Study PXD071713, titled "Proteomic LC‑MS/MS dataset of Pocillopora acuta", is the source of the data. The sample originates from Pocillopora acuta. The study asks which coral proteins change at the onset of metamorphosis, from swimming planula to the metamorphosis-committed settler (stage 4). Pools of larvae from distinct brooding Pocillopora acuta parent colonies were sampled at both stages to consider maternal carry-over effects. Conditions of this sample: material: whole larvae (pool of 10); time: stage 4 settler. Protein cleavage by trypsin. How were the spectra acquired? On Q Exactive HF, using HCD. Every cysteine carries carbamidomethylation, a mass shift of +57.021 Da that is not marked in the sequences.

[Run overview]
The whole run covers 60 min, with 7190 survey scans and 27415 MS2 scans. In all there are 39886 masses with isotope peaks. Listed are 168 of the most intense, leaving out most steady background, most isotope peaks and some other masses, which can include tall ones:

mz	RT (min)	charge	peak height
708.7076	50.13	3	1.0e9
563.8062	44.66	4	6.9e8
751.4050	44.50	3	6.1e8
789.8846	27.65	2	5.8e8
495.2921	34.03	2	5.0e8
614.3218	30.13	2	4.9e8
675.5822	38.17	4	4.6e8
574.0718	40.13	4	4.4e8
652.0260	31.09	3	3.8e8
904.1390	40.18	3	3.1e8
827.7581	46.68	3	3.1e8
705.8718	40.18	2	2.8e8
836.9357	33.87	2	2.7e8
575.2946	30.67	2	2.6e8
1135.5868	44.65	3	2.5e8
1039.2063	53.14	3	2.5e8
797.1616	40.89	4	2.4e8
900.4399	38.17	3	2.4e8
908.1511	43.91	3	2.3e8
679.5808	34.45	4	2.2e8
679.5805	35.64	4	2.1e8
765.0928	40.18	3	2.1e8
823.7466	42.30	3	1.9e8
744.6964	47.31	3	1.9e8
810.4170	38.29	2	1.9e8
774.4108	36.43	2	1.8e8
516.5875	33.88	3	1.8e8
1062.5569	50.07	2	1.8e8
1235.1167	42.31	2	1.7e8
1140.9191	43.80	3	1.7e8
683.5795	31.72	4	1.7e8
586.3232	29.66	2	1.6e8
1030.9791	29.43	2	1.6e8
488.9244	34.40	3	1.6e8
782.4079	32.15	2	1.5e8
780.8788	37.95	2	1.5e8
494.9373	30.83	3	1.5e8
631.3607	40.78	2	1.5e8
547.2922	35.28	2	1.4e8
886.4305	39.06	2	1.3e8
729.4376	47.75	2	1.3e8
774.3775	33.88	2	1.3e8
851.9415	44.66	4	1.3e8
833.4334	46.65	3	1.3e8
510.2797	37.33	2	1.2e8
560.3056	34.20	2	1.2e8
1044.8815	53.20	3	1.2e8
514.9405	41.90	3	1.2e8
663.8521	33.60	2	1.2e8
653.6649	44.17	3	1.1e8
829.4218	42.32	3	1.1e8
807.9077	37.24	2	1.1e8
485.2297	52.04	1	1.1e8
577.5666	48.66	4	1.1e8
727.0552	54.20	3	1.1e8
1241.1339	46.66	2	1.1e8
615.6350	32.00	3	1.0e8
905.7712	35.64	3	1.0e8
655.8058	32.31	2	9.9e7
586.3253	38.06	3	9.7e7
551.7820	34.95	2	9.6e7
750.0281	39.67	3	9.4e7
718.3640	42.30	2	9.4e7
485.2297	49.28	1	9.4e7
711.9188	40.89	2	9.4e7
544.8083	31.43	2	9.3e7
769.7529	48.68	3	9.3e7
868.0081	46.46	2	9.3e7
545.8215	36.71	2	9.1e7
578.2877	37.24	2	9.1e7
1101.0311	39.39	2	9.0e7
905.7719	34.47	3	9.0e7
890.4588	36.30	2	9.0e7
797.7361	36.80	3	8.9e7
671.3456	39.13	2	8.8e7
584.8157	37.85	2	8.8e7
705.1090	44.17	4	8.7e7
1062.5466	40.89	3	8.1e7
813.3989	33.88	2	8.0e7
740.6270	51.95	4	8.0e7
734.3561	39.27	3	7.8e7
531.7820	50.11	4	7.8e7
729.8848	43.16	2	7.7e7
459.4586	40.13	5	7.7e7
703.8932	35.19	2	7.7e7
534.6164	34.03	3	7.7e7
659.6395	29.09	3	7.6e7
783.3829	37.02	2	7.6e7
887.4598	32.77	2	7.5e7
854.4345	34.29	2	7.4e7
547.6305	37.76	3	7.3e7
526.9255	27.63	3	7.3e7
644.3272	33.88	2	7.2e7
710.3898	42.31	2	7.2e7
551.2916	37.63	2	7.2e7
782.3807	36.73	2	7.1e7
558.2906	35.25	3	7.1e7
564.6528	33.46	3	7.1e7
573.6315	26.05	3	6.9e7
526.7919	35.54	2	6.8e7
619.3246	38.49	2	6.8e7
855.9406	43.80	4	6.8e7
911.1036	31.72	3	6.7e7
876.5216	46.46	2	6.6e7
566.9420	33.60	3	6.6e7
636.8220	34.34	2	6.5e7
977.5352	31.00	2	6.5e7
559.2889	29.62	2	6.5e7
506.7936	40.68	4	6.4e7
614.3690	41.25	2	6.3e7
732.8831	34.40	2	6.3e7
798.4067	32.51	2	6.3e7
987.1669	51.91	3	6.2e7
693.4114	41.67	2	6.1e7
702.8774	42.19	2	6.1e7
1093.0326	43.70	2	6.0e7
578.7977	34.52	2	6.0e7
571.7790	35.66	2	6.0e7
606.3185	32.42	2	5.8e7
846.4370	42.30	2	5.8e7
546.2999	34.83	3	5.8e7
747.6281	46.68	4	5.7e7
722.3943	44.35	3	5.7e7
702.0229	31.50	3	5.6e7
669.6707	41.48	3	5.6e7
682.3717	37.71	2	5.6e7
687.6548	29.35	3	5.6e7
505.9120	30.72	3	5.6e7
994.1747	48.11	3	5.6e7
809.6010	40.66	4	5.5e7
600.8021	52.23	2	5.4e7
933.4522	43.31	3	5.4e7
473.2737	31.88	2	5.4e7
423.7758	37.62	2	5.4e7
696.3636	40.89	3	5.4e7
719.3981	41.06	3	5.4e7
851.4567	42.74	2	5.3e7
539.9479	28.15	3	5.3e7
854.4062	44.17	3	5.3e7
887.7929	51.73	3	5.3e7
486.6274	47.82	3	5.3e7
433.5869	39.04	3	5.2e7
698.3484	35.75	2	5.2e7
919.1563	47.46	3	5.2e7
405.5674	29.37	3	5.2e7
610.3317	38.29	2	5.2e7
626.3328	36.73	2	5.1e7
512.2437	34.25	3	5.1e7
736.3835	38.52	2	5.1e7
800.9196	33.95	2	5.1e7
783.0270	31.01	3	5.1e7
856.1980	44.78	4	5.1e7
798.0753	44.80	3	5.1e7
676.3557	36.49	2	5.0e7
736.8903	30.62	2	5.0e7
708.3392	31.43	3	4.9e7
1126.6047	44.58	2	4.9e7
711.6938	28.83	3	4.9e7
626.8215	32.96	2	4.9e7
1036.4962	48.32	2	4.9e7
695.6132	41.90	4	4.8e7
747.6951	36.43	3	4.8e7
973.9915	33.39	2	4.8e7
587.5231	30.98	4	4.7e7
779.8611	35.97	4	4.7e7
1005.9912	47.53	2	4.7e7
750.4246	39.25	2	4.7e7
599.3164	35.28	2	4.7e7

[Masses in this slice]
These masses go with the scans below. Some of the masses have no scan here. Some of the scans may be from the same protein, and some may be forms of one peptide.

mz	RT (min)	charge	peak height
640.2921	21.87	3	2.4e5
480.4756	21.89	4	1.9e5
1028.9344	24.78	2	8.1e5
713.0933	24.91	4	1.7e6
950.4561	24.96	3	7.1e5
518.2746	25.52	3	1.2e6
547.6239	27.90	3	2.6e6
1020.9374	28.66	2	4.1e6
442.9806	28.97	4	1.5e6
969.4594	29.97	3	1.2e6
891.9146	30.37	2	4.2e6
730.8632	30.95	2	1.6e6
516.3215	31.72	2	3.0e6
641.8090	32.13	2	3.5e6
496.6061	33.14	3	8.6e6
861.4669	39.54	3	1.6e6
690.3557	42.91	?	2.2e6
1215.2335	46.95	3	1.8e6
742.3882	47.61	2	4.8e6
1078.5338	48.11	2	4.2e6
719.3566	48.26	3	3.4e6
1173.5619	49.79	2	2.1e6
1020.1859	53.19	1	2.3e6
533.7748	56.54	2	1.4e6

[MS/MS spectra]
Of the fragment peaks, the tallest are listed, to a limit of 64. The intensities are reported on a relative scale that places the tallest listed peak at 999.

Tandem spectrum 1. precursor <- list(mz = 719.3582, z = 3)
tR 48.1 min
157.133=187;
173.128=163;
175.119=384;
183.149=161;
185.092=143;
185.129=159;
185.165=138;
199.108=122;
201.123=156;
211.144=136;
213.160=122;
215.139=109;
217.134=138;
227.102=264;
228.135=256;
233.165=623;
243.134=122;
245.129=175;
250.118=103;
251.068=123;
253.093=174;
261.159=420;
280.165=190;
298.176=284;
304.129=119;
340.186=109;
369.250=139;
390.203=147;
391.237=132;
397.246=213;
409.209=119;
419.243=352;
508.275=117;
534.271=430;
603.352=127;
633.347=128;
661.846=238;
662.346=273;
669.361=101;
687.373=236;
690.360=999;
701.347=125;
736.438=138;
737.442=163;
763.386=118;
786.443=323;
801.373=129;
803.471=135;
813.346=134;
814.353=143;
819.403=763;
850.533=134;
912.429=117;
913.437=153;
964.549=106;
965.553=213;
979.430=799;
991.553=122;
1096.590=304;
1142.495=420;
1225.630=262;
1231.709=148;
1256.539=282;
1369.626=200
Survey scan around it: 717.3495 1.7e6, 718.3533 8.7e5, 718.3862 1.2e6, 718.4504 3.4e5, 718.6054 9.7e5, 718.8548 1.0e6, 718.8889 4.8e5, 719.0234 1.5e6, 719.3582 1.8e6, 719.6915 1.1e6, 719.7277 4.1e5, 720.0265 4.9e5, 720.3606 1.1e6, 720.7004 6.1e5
Matched peaks: y1 at 175.119; y3 at 419.243; y4 at 534.271; y6 at 690.360; y7 at 819.403; y8 at 979.430; y9 at 1142.495; y10 at 1256.539; y11 at 1369.626; b2 at 261.159; b3 at 390.203; b6 at 687.373; b7 at 786.443; b6-H2O at 669.361; a2 at 233.165; internal SL-CO at 173.128; internal PS at 185.092; internal LV-CO at 185.165; internal EP-CO at 199.108; internal SL at 201.123; internal LV at 213.160; internal LE-CO at 215.139; internal EP at 227.102; internal LN at 228.135; internal LE at 243.134; internal PSL-H2O at 280.165; internal PSL at 298.176; internal LEP at 340.186; internal PSLV at 397.246
Putative peptide: FLEPSLVLNYCEGVDMLR via the M+1 peak, probability 0.99

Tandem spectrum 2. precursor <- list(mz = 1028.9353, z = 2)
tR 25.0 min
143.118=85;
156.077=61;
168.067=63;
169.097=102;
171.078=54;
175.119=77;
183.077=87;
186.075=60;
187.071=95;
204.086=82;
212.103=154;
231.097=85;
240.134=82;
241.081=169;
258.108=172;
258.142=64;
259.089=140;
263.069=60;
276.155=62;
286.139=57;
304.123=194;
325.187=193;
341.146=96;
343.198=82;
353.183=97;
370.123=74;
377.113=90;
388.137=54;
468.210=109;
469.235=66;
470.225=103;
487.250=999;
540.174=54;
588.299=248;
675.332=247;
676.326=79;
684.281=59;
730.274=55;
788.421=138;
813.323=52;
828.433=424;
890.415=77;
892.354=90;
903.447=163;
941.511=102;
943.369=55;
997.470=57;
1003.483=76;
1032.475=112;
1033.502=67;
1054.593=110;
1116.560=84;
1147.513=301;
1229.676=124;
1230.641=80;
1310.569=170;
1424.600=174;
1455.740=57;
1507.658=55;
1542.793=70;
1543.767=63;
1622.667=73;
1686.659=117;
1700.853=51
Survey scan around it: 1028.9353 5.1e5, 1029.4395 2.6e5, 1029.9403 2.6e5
Matched peaks: y2 at 276.155; y4 at 487.250; y5 at 588.299; y6 at 675.332; y7 at 788.421; y8 at 903.447; y9 at 1032.475; y10 at 1147.513; y11 at 1310.569; y12 at 1424.600; y14 at 1686.659; b3 at 258.108; y2-H2O at 258.142; y4-H2O at 469.235; y4-NH3 at 470.225; y13-CH4SO at 1507.658; b2-H2O at 183.077; b4-H2O at 353.183; b5-H2O at 468.210; b7-NH3 at 730.274; b8-H2O at 892.354; internal PN at 212.103; internal DM(ox) at 263.069; internal GID at 286.139; internal PNE at 341.146; internal DM(ox)N at 377.113; internal DM(ox)NY at 540.174
Putative peptide: EAGIDM(ox)NYDEDLSTPNEK, probability 0.99

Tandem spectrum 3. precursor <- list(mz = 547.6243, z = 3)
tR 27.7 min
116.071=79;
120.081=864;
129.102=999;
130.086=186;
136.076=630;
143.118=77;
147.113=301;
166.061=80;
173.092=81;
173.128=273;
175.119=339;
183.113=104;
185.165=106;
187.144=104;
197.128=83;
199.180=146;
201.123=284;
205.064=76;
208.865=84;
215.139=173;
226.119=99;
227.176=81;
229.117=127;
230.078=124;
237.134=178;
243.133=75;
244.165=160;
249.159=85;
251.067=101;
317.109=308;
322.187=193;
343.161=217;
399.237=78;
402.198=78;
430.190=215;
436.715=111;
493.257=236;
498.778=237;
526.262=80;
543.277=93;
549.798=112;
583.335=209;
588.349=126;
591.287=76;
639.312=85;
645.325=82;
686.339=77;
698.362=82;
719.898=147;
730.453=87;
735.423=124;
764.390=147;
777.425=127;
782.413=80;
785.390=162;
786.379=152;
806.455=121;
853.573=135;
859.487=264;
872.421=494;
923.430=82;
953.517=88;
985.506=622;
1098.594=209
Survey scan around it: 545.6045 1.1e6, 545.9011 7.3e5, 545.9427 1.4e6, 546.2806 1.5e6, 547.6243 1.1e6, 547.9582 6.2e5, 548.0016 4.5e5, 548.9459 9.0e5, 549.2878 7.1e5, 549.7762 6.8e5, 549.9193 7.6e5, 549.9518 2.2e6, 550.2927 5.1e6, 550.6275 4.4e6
Matched peaks: y1 at 175.119; y5 at 583.335; y6 at 698.362; y7 at 785.390; y8 at 872.421; y8^2 at 436.715; y9 at 985.506; y9^2 at 493.257; y10 at 1098.594; y10^2 at 549.798; y14^2 at 764.390; b2 at 201.123; b4 at 430.190; b5 at 543.277; b2-H2O at 183.113; a2 at 173.128; a4 at 402.198; internal SND at 317.109; internal NDL at 343.161
Putative peptide: ISNDLILSSDHSIAR, probability 0.99

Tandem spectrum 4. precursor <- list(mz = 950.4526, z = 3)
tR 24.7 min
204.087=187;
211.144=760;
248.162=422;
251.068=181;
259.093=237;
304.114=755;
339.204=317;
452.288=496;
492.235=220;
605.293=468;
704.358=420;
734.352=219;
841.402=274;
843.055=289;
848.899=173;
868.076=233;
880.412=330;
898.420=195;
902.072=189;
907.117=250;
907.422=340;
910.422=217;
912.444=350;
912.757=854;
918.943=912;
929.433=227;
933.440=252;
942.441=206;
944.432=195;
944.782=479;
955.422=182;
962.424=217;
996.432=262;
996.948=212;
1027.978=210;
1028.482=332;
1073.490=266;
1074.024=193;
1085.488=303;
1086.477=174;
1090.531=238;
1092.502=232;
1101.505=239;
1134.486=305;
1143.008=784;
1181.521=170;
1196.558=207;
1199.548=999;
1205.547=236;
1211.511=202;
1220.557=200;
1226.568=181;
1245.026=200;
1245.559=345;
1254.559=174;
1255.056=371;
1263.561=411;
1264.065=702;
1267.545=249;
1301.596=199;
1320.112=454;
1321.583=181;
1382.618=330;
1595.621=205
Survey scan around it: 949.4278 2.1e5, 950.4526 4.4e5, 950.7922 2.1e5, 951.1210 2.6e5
Matched peaks: y2 at 248.162; y5 at 605.293; y6 at 704.358; y7 at 841.402; y8 at 912.444; y18^2 at 1027.978; y19^2 at 1085.488; y20^2 at 1143.008; y21^2 at 1199.548; y22^2 at 1263.561; y23^2 at 1320.112; y23^3 at 880.412; y24^3 at 912.757; b2 at 211.144; b4 at 452.288; b19^2 at 1073.490; b23^2 at 1301.596; y20-NH3^2 at 1134.486; y22-H2O^2 at 1254.559; y22-NH3^2 at 1255.056; parent-NH3^3 at 944.782; internal PLQ at 339.204; y18^2 13C at 1028.482; y22^2 13C at 1264.065
Putative peptide: LPLQIDDASRPETDEEQAHVNQDTK, probability 0.90

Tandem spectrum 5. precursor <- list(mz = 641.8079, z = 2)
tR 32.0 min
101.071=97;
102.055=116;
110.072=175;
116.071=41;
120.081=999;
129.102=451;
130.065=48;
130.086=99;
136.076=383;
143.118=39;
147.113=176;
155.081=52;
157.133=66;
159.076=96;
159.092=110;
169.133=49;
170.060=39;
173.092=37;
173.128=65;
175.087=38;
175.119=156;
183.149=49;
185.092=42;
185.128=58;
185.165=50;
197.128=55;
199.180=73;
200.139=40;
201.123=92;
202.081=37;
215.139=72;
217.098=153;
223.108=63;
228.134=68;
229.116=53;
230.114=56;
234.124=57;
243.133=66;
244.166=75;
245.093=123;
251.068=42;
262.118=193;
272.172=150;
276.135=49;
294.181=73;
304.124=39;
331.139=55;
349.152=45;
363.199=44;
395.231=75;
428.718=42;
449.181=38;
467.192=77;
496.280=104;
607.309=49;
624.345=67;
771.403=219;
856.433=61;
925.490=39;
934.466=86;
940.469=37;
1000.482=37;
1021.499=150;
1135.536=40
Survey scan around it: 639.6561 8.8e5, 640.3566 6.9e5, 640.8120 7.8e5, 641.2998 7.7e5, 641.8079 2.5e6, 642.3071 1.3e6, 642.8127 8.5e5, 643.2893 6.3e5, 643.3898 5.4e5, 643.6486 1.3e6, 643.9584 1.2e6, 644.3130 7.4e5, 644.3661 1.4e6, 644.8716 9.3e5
Matched peaks: y1 at 147.113; y2 at 294.181; y3 at 395.231; y4 at 496.280; y6 at 771.403; y7 at 934.466; y8 at 1021.499; y9 at 1135.536; b2 at 262.118; b3 at 349.152; y1-H2O at 129.102; y1-NH3 at 130.086; y5-NH3 at 607.309; b2-NH3 at 245.093; b3-H2O at 331.139; a2 at 234.124; internal NS at 202.081; internal QT at 230.114; internal FQ at 276.135; imm(Q) at 101.071; imm(F) at 120.081; imm(Y) at 136.076
Putative peptide: FNSYFQTTFK, probability 0.99

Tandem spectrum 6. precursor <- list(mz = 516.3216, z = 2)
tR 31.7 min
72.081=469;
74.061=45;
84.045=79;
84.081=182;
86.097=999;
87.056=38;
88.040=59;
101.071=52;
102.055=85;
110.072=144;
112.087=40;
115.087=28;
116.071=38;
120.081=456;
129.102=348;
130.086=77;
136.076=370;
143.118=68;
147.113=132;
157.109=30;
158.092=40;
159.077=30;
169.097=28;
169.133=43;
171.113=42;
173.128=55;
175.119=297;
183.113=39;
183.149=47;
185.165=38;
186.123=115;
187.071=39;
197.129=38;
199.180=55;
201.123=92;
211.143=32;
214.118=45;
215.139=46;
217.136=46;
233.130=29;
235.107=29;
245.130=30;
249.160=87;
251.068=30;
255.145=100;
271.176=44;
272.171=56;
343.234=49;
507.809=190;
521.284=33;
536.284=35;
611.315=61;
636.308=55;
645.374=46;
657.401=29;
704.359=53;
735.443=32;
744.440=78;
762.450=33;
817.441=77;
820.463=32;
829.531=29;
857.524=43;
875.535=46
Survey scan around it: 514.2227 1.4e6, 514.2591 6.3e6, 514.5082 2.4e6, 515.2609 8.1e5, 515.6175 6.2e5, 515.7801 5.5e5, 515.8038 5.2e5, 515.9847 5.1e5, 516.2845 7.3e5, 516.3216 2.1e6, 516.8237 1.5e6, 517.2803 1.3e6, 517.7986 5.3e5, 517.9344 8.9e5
Matched peaks: y1 at 175.119; y6 at 762.450; y7 at 875.535; b5 at 645.374; b6 at 744.440; b7 at 857.524; y1-H2O at 157.109; y1-NH3 at 158.092; y2-NH3 at 271.176; a7 at 829.531; parent-NH3^2 at 507.809; imm(V) at 72.081; imm(E-H2O) at 84.045; imm(L/I) at 86.097; imm(E) at 102.055; imm(R-NH3) at 112.087; imm(F) at 120.081
Putative peptide: RLEVFVLR, probability 0.95

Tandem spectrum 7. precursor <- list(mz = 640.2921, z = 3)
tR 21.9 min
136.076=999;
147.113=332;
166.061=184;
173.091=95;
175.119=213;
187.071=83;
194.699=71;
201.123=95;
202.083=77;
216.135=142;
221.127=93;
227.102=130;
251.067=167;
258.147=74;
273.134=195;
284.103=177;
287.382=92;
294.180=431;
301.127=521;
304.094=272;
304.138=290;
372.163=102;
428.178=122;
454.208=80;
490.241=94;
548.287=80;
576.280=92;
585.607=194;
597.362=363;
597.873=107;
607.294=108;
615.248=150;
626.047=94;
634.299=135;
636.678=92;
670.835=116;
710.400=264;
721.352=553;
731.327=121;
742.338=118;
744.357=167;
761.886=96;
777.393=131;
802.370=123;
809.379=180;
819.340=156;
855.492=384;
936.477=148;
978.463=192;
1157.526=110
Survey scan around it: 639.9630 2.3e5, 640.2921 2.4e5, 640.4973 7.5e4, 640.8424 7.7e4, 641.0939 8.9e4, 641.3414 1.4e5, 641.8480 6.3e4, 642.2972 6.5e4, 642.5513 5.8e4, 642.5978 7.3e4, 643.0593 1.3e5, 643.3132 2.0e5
Matched peaks: y1 at 147.113; y2 at 294.180; y6 at 721.352; y8 at 936.477; y14^2 at 809.379; y15^3 at 585.607; b2 at 301.127; b3 at 372.163; b5 at 615.248; b7 at 819.340; y5-NH3^2 at 304.138; a2 at 273.134; internal AD at 187.071; internal SK at 216.135; internal PNTD at 428.178; imm(Y) at 136.076
Putative peptide: YHADQFGYSKPNTDFK via the M+1 peak, probability 0.90

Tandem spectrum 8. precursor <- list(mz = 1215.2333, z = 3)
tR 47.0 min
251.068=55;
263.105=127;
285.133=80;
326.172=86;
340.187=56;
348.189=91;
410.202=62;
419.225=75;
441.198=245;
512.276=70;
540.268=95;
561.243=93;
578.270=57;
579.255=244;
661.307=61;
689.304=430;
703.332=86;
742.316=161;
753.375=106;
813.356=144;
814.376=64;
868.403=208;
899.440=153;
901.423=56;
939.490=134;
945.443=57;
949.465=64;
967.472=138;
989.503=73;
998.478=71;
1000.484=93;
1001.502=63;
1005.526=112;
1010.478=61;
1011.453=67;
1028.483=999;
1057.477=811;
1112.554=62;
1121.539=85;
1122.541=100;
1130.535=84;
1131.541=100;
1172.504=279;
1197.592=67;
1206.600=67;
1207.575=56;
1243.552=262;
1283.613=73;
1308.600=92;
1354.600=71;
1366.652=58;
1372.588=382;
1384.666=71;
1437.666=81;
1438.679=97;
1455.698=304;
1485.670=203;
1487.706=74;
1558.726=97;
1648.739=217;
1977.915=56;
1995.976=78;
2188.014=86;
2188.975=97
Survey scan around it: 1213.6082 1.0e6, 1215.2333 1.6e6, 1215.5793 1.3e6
Matched peaks: y3 at 348.189; y4 at 419.225; y5 at 579.255; y6 at 742.316; y7 at 813.356; y9 at 1057.477; y10 at 1172.504; y11 at 1243.552; y12 at 1372.588; y13 at 1485.670; y14 at 1648.739; y19 at 2188.014; b2 at 285.133; b4 at 561.243; b5 at 689.304; b7 at 899.440; b8 at 1028.483; b11 at 1283.613; b12 at 1384.666; b13 at 1455.698; b8-H2O at 1010.478; b8-NH3 at 1011.453; b12-H2O at 1366.652; b13-H2O at 1437.666; b13-NH3 at 1438.679; b18-NH3 at 1977.915; a5 at 661.307; a8 at 1000.484; internal PID at 326.172; internal PLE at 340.187; internal PIDD at 441.198; internal PIDDV at 540.268; internal PIDDVY at 703.332
Putative peptide: HFEFQPLEPGTTAPIDDVYIEADPFAYCASNK via the M+1 peak, probability 0.99

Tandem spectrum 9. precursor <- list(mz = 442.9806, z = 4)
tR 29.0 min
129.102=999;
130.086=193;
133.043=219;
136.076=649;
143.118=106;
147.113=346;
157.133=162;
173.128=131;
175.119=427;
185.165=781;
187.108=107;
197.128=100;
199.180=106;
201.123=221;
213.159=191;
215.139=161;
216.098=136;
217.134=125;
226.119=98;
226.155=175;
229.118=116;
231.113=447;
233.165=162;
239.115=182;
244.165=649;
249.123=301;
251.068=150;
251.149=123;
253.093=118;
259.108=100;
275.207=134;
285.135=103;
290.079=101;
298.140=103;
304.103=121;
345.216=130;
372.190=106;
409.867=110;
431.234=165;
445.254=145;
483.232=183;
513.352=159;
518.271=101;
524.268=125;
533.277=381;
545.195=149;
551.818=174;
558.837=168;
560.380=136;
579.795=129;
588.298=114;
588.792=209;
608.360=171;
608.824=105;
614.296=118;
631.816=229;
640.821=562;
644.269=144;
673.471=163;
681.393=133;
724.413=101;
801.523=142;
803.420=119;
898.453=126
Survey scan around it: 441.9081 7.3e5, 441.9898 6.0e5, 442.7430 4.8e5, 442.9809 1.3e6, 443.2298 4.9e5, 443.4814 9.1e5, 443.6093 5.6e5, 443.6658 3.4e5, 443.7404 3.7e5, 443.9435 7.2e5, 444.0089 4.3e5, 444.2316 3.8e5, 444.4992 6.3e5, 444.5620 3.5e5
Matched peaks: y1 at 147.113; y2 at 244.165; y3 at 345.216; y7^2 at 431.234; y9^2 at 533.277; y11^2 at 640.821; y1-H2O at 129.102; y1-NH3 at 130.086; y2-H2O at 226.155; y9-H2O^2 at 524.268; y10-H2O^2 at 588.298; y10-NH3^2 at 588.792; y11-H2O^2 at 631.816; b2-H2O at 259.108; b3-H2O at 372.190; a2 at 249.123
Putative peptide: EFLVSQGFHEIHTPK, probability 0.99

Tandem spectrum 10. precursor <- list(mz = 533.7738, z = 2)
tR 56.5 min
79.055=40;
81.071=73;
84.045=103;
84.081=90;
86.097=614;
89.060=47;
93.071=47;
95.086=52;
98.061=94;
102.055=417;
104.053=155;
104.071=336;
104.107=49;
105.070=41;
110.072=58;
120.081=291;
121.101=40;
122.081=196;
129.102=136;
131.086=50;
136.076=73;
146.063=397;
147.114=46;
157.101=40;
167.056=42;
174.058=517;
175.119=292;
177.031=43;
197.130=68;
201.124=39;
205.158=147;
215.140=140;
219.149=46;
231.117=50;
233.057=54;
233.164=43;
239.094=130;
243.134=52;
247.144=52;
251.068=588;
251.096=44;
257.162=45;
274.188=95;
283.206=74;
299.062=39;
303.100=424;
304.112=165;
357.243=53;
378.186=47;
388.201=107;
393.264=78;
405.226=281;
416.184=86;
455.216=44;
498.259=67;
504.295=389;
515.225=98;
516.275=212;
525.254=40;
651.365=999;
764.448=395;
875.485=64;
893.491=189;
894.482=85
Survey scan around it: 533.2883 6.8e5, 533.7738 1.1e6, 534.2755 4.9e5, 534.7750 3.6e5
Matched peaks: y1 at 175.119; y2 at 274.188; y3 at 405.226; y4 at 504.295; y5 at 651.365; y6 at 764.448; y7 at 893.491; b1 at 174.058; b2 at 303.100; b3 at 416.184; y2-NH3 at 257.162; y3-NH3 at 388.201; y7-H2O at 875.485; a1 at 146.063; internal EI-CO at 215.140; internal FV-CO at 219.149; internal VM at 231.117; internal EI at 243.134; internal FV at 247.144; internal FVM at 378.186; imm(E-H2O) at 84.045; imm(L/I) at 86.097; imm(E) at 102.055; imm(M) at 104.053; imm(F) at 120.081
Putative peptide: (ac)-MEIFVMVR, probability 0.99

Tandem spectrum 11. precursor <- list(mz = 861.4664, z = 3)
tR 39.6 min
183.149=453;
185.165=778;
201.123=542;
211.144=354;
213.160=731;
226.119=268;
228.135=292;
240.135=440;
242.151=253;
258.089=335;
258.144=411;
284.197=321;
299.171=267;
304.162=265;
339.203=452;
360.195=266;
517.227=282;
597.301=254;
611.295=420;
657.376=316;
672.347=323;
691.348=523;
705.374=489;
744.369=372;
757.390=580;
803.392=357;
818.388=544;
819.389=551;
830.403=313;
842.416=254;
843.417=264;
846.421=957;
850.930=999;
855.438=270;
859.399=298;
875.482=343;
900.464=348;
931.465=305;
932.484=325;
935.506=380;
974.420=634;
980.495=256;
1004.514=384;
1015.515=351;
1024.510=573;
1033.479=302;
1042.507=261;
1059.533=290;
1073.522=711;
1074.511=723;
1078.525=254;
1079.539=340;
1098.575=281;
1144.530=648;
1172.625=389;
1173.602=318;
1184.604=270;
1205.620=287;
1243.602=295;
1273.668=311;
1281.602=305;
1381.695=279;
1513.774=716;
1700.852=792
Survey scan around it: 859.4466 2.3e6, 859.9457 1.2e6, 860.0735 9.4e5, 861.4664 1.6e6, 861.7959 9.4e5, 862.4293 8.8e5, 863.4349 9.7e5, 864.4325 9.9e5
Matched peaks: y7 at 846.421; y10 at 1172.625; y11 at 1273.668; y15 at 1700.852; y15^2 at 850.930; y16^2 at 900.464; b3 at 258.144; y15-NH3^2 at 842.416; b3-H2O at 240.135
Putative peptide: VASIQAVIVPCGLTVNLPEDEKTK via the M+1 peak, probability 0.85; else VASIQ(deam)AVIVPCGLTVNLPEDEKTK, probability 0.05
The 1 Da shift has two readings: isotope or deamidation.

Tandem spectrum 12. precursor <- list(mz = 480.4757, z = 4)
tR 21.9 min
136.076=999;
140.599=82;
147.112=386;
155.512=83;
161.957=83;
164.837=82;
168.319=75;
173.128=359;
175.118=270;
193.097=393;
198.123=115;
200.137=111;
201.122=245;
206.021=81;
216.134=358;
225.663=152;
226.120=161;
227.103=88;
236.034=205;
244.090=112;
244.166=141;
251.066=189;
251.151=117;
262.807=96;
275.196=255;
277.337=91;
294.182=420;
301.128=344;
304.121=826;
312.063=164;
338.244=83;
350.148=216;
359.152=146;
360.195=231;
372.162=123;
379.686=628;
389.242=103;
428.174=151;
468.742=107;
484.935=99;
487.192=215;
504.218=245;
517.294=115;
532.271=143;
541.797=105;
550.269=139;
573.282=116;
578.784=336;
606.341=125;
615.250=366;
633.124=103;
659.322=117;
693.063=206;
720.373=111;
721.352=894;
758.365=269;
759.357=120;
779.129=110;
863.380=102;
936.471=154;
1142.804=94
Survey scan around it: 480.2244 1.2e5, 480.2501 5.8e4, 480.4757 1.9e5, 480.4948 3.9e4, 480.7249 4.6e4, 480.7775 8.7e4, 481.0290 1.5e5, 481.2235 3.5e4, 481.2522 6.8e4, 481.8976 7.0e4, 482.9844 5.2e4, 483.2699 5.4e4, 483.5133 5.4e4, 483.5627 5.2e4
Matched peaks: y1 at 147.112; y2 at 294.182; y6 at 721.352; y8 at 936.471; y8^2 at 468.742; y9^2 at 550.269; y10^2 at 578.784; b2 at 301.128; b3 at 372.162; b4 at 487.192; b5 at 615.250; internal PNTD at 428.174; imm(Y) at 136.076
Putative peptide: YHADQFGYSKPNTDFK via the M+1 peak, probability 0.99

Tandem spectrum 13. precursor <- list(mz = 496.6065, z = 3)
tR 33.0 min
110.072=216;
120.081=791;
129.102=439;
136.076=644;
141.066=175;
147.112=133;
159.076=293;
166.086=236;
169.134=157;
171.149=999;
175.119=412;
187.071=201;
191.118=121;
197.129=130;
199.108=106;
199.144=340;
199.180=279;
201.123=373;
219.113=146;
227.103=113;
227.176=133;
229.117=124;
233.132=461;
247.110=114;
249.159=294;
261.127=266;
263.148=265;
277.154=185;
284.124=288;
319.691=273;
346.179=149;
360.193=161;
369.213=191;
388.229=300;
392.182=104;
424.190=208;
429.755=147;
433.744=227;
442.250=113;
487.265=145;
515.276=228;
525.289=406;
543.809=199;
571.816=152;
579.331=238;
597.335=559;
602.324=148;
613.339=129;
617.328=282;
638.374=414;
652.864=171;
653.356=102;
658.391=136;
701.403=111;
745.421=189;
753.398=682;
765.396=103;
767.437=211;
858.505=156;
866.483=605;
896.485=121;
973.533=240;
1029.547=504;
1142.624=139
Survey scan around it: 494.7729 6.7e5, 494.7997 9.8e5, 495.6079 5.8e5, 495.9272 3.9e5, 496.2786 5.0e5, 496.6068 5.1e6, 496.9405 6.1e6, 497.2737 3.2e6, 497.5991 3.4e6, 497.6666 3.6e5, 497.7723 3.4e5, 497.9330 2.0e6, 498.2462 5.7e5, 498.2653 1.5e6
Matched peaks: y1 at 175.119; y3 at 388.229; y4 at 525.289; y4^2 at 263.148; y5 at 638.374; y5^2 at 319.691; y6 at 753.398; y7 at 866.483; y7^2 at 433.744; y8 at 1029.547; y8^2 at 515.276; y9 at 1142.624; y9^2 at 571.816; b2 at 199.144; b3 at 346.179; a2 at 171.149; internal LD-CO at 201.123; internal LD at 229.117; internal M(ox)L-CO at 233.132; internal VM(ox) at 247.110; internal LY-CO at 249.159; internal M(ox)L at 261.127; internal LY at 277.154; internal VM(ox)L at 360.193; internal YLD at 392.182; internal M(ox)LY at 424.190; imm(H) at 110.072; imm(Y) at 136.076
Putative peptide: VVM(ox)LYLDIHNVR, probability 0.99

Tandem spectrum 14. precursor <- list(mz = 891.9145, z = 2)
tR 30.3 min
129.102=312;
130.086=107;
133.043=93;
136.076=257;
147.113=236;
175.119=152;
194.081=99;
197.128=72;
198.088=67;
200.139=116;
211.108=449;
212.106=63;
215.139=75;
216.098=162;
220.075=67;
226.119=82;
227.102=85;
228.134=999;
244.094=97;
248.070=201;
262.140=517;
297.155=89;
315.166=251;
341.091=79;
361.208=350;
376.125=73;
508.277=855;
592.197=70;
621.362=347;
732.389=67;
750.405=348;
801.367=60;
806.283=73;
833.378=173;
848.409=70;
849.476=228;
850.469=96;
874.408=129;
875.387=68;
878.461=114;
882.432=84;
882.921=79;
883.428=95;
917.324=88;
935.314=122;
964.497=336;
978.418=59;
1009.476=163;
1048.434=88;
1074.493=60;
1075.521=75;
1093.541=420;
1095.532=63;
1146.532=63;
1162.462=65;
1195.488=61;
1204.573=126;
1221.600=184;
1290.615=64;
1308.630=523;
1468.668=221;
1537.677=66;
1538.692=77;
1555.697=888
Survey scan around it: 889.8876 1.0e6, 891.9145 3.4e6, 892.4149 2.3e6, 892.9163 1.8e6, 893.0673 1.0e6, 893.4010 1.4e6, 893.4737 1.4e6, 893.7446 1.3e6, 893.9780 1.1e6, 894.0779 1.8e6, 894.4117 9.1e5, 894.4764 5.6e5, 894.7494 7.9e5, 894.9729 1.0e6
Matched peaks: y1 at 147.113; y2 at 262.140; y3 at 361.208; y4 at 508.277; y5 at 621.362; y6 at 750.405; y7 at 849.476; y8 at 964.497; y9 at 1093.541; y10 at 1221.600; y11 at 1308.630; y12 at 1468.668; y13 at 1555.697; b2 at 228.134; b3 at 315.166; b10 at 1162.462; y1-H2O at 129.102; y1-NH3 at 130.086; y6-H2O at 732.389; y9-H2O at 1075.521; y10-NH3 at 1204.573; y11-H2O at 1290.615; y13-H2O at 1537.677; y14-H2O^2 at 833.378; b2-NH3 at 211.108; b3-H2O at 297.155; b8-NH3 at 917.324; a2 at 200.139; internal QS-H2O at 198.088; internal QS at 216.098; internal SC-CO at 220.075; internal SC at 248.070; imm(C(cam)) at 133.043; y13-H2O 13C at 1538.692
Putative peptide: VQSCSQEDVEIFVDK, probability 0.99

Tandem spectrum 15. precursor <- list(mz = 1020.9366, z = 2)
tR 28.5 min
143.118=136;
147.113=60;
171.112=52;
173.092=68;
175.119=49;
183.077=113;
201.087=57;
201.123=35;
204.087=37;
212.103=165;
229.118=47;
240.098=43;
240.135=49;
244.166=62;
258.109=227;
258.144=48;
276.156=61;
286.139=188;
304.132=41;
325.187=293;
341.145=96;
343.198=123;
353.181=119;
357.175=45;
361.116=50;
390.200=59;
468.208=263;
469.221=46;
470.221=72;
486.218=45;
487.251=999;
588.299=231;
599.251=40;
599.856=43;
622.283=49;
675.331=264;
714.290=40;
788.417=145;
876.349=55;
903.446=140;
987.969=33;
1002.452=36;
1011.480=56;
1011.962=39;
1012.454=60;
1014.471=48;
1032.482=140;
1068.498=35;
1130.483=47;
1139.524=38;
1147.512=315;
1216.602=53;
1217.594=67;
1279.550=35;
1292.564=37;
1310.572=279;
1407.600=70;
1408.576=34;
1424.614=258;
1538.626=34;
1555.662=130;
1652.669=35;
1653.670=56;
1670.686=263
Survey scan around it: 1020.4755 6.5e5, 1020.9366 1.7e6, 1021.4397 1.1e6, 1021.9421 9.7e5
Relative to scan 2, the neutral mass is about 16.00 Da lighter. Shared peaks include scan 2's y5, y6, y7, y8, y9, y10, y11 and y12. Moved by the same mass: scan 2's y14 to 1670.686.
Matched peaks: y1 at 147.113; y2 at 276.156; y3 at 390.200; y4 at 487.251; y5 at 588.299; y6 at 675.331; y7 at 788.417; y8 at 903.446; y9 at 1032.482; y10 at 1147.512; y11 at 1310.572; y12 at 1424.614; y13 at 1555.662; y14 at 1670.686; b2 at 201.087; b3 at 258.109; b5 at 486.218; y2-H2O at 258.144; y4-NH3 at 470.221; y9-H2O at 1014.471; y10-NH3 at 1130.483; y11-H2O at 1292.564; y12-NH3 at 1407.600; y13-NH3 at 1538.626; y14-H2O at 1652.669; y14-NH3 at 1653.670; b2-H2O at 183.077; b3-H2O at 240.098; b4-H2O at 353.181; b5-H2O at 468.208; b6-H2O at 599.251; b8-H2O at 876.349; a2 at 173.092; internal GI-CO at 143.118; internal GI at 171.112; internal LS at 201.123; internal PN at 212.103; internal ID at 229.118; internal GID at 286.139; internal PNE at 341.145; internal AGID at 357.175; internal DMN at 361.116
Putative peptide: EAGIDMNYDEDLSTPNEK, probability 0.99

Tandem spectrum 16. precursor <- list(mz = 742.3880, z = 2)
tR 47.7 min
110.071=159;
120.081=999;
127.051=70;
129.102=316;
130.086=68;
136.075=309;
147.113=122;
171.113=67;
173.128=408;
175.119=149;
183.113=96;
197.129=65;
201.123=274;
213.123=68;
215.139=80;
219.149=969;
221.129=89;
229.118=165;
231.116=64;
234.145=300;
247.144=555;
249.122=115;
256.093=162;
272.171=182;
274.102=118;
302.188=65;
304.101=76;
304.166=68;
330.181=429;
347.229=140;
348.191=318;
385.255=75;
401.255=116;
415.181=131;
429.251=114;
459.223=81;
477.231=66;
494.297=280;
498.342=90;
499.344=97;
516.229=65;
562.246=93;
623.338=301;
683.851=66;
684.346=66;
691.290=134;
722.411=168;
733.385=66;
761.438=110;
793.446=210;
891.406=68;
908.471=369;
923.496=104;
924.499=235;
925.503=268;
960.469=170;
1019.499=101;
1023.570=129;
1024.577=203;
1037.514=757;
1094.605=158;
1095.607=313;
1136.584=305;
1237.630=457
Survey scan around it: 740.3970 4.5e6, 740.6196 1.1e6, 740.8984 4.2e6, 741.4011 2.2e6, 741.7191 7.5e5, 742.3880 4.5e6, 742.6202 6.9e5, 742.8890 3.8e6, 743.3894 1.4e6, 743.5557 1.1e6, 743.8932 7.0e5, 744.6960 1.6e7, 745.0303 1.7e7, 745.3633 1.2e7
Matched peaks: y1 at 147.113; y2 at 234.145; y3 at 347.229; y4 at 494.297; y5 at 623.338; y6 at 722.411; y7 at 793.446; y8 at 908.471; y9 at 1037.514; y10 at 1136.584; y11 at 1237.630; b2 at 247.144; b3 at 348.191; y1-H2O at 129.102; y1-NH3 at 130.086; y9-H2O at 1019.499; y12-H2O^2 at 683.851; y12-NH3^2 at 684.346; b3-H2O at 330.181; b4-H2O at 429.251; a2 at 219.149; parent-H2O^2 at 733.385; internal AV at 171.113; internal TV-CO at 173.128; internal TV-H2O at 183.113; internal TV at 201.123; internal FT-CO at 221.129; internal VE at 229.118; internal FT at 249.122; internal VEDA at 415.181; internal FTVE at 477.231; imm(F) at 120.081
Putative peptide: VFTVEDAVEFISK, probability 0.99

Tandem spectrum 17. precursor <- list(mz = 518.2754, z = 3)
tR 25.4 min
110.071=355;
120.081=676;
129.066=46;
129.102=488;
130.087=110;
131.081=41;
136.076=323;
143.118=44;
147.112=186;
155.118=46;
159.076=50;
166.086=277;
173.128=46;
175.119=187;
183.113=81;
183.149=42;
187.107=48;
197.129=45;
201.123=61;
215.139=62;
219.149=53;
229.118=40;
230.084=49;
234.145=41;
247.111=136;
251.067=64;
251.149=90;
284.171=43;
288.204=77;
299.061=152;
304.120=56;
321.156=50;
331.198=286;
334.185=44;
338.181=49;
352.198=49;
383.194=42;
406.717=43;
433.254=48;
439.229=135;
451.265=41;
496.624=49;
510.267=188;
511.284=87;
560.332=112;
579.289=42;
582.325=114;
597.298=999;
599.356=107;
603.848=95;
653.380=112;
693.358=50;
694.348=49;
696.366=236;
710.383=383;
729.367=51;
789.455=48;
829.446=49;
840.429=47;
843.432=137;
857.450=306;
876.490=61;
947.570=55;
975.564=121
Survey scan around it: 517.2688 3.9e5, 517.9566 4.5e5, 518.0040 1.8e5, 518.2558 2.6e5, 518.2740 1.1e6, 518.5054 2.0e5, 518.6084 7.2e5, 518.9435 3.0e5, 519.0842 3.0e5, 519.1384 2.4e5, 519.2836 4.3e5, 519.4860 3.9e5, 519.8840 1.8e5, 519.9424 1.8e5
Matched peaks: y1 at 175.119; y2 at 338.181; y3 at 439.229; y4 at 510.267; y5 at 597.298; y6 at 696.366; y7 at 843.432; b5 at 511.284; b6 at 582.325; b7 at 710.383; b8 at 857.450; y2-NH3 at 321.156; b7-NH3 at 693.358; b8-NH3 at 840.429; internal SA-CO at 131.081; internal SA at 159.076; internal VS at 187.107; internal PLGD at 383.194; imm(F) at 120.081; imm(Y) at 136.076
Putative peptide: KPLGDAQFVSATYR, probability 0.99

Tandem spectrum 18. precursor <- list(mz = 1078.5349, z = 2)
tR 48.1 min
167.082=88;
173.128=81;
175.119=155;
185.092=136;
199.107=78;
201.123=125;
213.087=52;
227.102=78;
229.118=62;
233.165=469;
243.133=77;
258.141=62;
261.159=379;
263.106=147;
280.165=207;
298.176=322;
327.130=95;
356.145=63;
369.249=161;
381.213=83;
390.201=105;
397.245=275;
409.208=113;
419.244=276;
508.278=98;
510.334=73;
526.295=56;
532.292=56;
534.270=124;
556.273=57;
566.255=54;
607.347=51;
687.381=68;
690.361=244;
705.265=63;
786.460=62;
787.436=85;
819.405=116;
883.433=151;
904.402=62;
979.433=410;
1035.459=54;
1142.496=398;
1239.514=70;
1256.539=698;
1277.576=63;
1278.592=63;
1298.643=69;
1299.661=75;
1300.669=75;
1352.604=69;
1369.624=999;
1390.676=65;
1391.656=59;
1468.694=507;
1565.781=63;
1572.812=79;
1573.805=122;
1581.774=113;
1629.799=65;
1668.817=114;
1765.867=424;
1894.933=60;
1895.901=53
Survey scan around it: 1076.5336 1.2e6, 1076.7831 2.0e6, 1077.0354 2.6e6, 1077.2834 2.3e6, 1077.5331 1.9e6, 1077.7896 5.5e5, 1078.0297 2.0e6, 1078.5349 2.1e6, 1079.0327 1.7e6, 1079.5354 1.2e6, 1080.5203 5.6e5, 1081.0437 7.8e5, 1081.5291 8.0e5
Matched peaks: y1 at 175.119; y3 at 419.244; y4 at 534.270; y6 at 690.361; y7 at 819.405; y8 at 979.433; y9 at 1142.496; y10 at 1256.539; y11 at 1369.624; y12 at 1468.694; y13 at 1581.774; y14 at 1668.817; y15 at 1765.867; y15^2 at 883.433; b2 at 261.159; b3 at 390.201; y10-NH3 at 1239.514; y11-NH3 at 1352.604; b5-H2O at 556.273; a2 at 233.165; internal PS-H2O at 167.082; internal SL-CO at 173.128; internal PS at 185.092; internal EP-CO at 199.107; internal SL at 201.123; internal EP at 227.102; internal LE at 243.133; internal PSL-H2O at 280.165; internal PSL at 298.176; internal PSLV at 397.245
Putative peptide: FLEPSLVLNYCEGVDMLR via the M+1 peak, probability 0.99

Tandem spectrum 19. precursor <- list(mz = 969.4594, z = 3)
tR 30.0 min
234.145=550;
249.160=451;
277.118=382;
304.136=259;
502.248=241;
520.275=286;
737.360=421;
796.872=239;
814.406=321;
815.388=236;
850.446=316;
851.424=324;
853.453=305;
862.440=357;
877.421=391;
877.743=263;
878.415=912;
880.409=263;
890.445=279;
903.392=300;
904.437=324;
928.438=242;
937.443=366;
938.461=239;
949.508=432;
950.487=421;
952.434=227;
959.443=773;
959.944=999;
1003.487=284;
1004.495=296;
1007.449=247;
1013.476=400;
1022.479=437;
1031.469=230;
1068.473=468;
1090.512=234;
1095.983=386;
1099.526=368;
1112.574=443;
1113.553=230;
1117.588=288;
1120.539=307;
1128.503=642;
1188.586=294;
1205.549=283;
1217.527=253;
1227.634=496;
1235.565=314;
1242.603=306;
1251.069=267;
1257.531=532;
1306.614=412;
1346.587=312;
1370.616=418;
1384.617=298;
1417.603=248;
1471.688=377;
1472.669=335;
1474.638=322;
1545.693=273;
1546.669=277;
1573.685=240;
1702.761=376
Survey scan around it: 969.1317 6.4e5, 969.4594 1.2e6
Matched peaks: y8 at 853.453; y9 at 1013.476; y10 at 1128.503; y11 at 1257.531; y12 at 1370.616; y13 at 1471.688; y18^2 at 1022.479; y22^2 at 1251.069; b4 at 520.275; b7 at 862.440; b10 at 1205.549; b11 at 1306.614; b16-NH3^2 at 938.461; a2 at 249.160
Putative peptide: LYKDDQVLDDTKTLEDCGFTTQTAK via the M+1 peak, probability 0.90

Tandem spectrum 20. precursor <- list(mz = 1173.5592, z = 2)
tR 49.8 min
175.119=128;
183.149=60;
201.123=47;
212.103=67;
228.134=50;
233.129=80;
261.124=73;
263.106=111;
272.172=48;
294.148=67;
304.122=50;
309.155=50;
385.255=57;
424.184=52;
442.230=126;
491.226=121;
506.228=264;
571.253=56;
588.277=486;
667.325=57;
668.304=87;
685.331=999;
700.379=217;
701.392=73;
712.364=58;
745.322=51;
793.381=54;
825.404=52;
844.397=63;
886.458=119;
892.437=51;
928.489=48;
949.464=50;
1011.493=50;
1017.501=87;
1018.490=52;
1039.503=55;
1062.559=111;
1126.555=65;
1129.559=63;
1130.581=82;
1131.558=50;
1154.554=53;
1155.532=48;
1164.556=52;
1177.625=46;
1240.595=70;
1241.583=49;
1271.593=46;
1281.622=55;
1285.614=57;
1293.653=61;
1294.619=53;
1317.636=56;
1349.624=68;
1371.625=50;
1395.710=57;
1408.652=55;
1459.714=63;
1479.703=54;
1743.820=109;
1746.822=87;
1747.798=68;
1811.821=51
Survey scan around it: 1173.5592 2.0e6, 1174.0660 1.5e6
Matched peaks: y4 at 491.226; y5 at 588.277; y6 at 685.331; b7 at 712.364; b12 at 1271.593; y2-NH3 at 263.106; y5-NH3 at 571.253; y6-NH3 at 668.304; parent-NH3^2 at 1164.556; internal PPN at 309.155
Putative peptide: LAANVNEIEGMELFEPPPNNF via the M+1 peak, probability 0.90

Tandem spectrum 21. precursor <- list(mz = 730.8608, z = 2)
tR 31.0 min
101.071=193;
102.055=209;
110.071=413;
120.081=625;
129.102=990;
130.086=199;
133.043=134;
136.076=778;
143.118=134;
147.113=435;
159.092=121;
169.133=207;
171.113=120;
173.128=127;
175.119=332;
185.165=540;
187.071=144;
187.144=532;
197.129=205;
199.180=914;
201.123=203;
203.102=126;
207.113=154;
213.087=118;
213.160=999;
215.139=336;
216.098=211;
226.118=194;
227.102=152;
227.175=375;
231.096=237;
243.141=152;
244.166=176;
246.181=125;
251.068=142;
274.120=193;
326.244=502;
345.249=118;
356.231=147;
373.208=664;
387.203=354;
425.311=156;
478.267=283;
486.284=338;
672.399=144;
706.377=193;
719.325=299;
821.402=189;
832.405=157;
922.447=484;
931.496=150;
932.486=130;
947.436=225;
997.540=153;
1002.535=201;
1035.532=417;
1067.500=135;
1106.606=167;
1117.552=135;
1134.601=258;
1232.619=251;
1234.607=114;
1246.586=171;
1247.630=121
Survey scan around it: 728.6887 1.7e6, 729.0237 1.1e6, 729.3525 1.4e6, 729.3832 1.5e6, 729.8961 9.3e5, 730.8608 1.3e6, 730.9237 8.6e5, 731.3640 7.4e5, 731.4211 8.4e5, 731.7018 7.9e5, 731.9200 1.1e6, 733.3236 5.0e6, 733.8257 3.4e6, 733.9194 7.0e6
Matched peaks: y1 at 175.119; y8 at 719.325; y9 at 832.405; y10 at 947.436; y12 at 1117.552; y13 at 1246.586; b2 at 215.139; b2-H2O at 197.129; a2 at 187.144; imm(E) at 102.055; imm(C(cam)) at 133.043
Putative peptide: TIEGLDLGCGVGGGR, probability 0.90
Likely also present: VLIVITDGAQTTTK, 2+, precursor 730.42. Ions: y1 at 147.113; b2 at 213.160; b3 at 326.244; b4 at 425.311; y7 at 706.377; y8 at 821.402; y9 at 922.447; y10 at 1035.532; y11 at 1134.601

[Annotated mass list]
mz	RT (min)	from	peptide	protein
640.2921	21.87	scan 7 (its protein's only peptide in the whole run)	YHADQFGYSKPNTDFK via the M+1 peak	Arsenite methyltransferase (A0A3M6UYP2) (rests on one peptide)
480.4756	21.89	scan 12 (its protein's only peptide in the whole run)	YHADQFGYSKPNTDFK via the M+1 peak	Arsenite methyltransferase (A0A3M6UYP2) (rests on one peptide)
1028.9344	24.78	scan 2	EAGIDM(ox)NYDEDLSTPNEK	Aspartate--tRNA ligase, cytoplasmic (A0AAU9WUU1)
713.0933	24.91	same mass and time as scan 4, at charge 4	LPLQIDDASRPETDEEQAHVNQDTK	Aspartate--tRNA ligase, cytoplasmic (A0AAU9WUU1)
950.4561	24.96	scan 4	LPLQIDDASRPETDEEQAHVNQDTK	Aspartate--tRNA ligase, cytoplasmic (A0AAU9WUU1)
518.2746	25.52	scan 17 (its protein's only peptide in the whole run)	KPLGDAQFVSATYR	Arsenite methyltransferase (A0A3M6UYP2) (rests on one peptide)
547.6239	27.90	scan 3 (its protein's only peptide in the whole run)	ISNDLILSSDHSIAR	Uncharacterized protein (A0A3M6UGZ6) (rests on one peptide)
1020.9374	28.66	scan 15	EAGIDMNYDEDLSTPNEK	Aspartate--tRNA ligase, cytoplasmic (A0AAU9WUU1)
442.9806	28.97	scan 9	EFLVSQGFHEIHTPK	Aspartate--tRNA ligase, cytoplasmic (A0AAU9WUU1)
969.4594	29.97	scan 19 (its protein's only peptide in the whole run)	LYKDDQVLDDTKTLEDCGFTTQTAK via the M+1 peak	Elongin-B (A0A3M6U6V3) (rests on one peptide)
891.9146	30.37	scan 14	VQSCSQEDVEIFVDK	Aspartate--tRNA ligase, cytoplasmic (A0AAU9WUU1)
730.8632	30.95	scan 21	TIEGLDLGCGVGGGR	Anaphylatoxin-like domain-containing protein (A0A3M6TN08)
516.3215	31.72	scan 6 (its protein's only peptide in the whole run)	RLEVFVLR	PKD domain-containing protein (A0A3M6US77) (rests on one peptide)
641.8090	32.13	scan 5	FNSYFQTTFK	Uncharacterized protein (A0AAU9WA96)
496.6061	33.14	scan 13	VVM(ox)LYLDIHNVR	Aspartate--tRNA ligase, cytoplasmic (A0AAU9WUU1)
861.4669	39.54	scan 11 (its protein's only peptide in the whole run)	VASIQAVIVPCGLTVNLPEDEKTK via the M+1 peak	Uncharacterized protein (A0A3M6UGZ6) (rests on one peptide)
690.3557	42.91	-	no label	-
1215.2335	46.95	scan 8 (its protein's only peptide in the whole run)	HFEFQPLEPGTTAPIDDVYIEADPFAYCASNK via the M+1 peak	Arsenite methyltransferase (A0A3M6UYP2) (rests on one peptide)
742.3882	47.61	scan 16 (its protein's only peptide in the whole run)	VFTVEDAVEFISK	Acyl carrier protein (A0A3M6TBK5) (rests on one peptide)
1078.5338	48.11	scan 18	FLEPSLVLNYCEGVDMLR via the M+1 peak	Aspartate--tRNA ligase, cytoplasmic (A0AAU9WUU1)
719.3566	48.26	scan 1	FLEPSLVLNYCEGVDMLR via the M+1 peak	Aspartate--tRNA ligase, cytoplasmic (A0AAU9WUU1)
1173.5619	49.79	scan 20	LAANVNEIEGMELFEPPPNNF via the M+1 peak	Uncharacterized protein (A0AAU9WA96)
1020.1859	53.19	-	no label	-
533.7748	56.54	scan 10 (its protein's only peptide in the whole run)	(ac)-MEIFVMVR	Elongin-B (A0A3M6U6V3) (rests on one peptide)

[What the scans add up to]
- Scans 1, 2, 4, 9, 13, 14, 15 and 18: 6 peptides of Aspartate--tRNA ligase, cytoplasmic (PMEA_00012605, A0AAU9WUU1, Pocillopora meandrina). These scans cover residues 432-446, 457-481, 510-524, 641-676 and 778-789 of its 803 residues.
- Scans 3 and 11: 2 peptides of Uncharacterized protein (pdam_00011314, A0A3M6UGZ6, Pocillopora damicornis). These scans cover residues 266-280 and 1270-1293 of its 1485 residues.
- Scans 5 and 20: 2 peptides of Uncharacterized protein (PMEA_00004179, A0AAU9WA96, Pocillopora meandrina). These scans cover residues 210-219 and 533-553 of its 553 residues.
- Scans 7, 8, 12 and 17: 3 peptides of Arsenite methyltransferase (pdam_00012885, A0A3M6UYP2, Pocillopora damicornis). These scans cover residues 117-132, 244-257 and 316-347 of its 381 residues.
- Scans 10 and 19: 2 peptides of Elongin-B (pdam_00025064, A0A3M6U6V3, Pocillopora damicornis). These scans cover residues 1-8 and 44-68 of its 116 residues.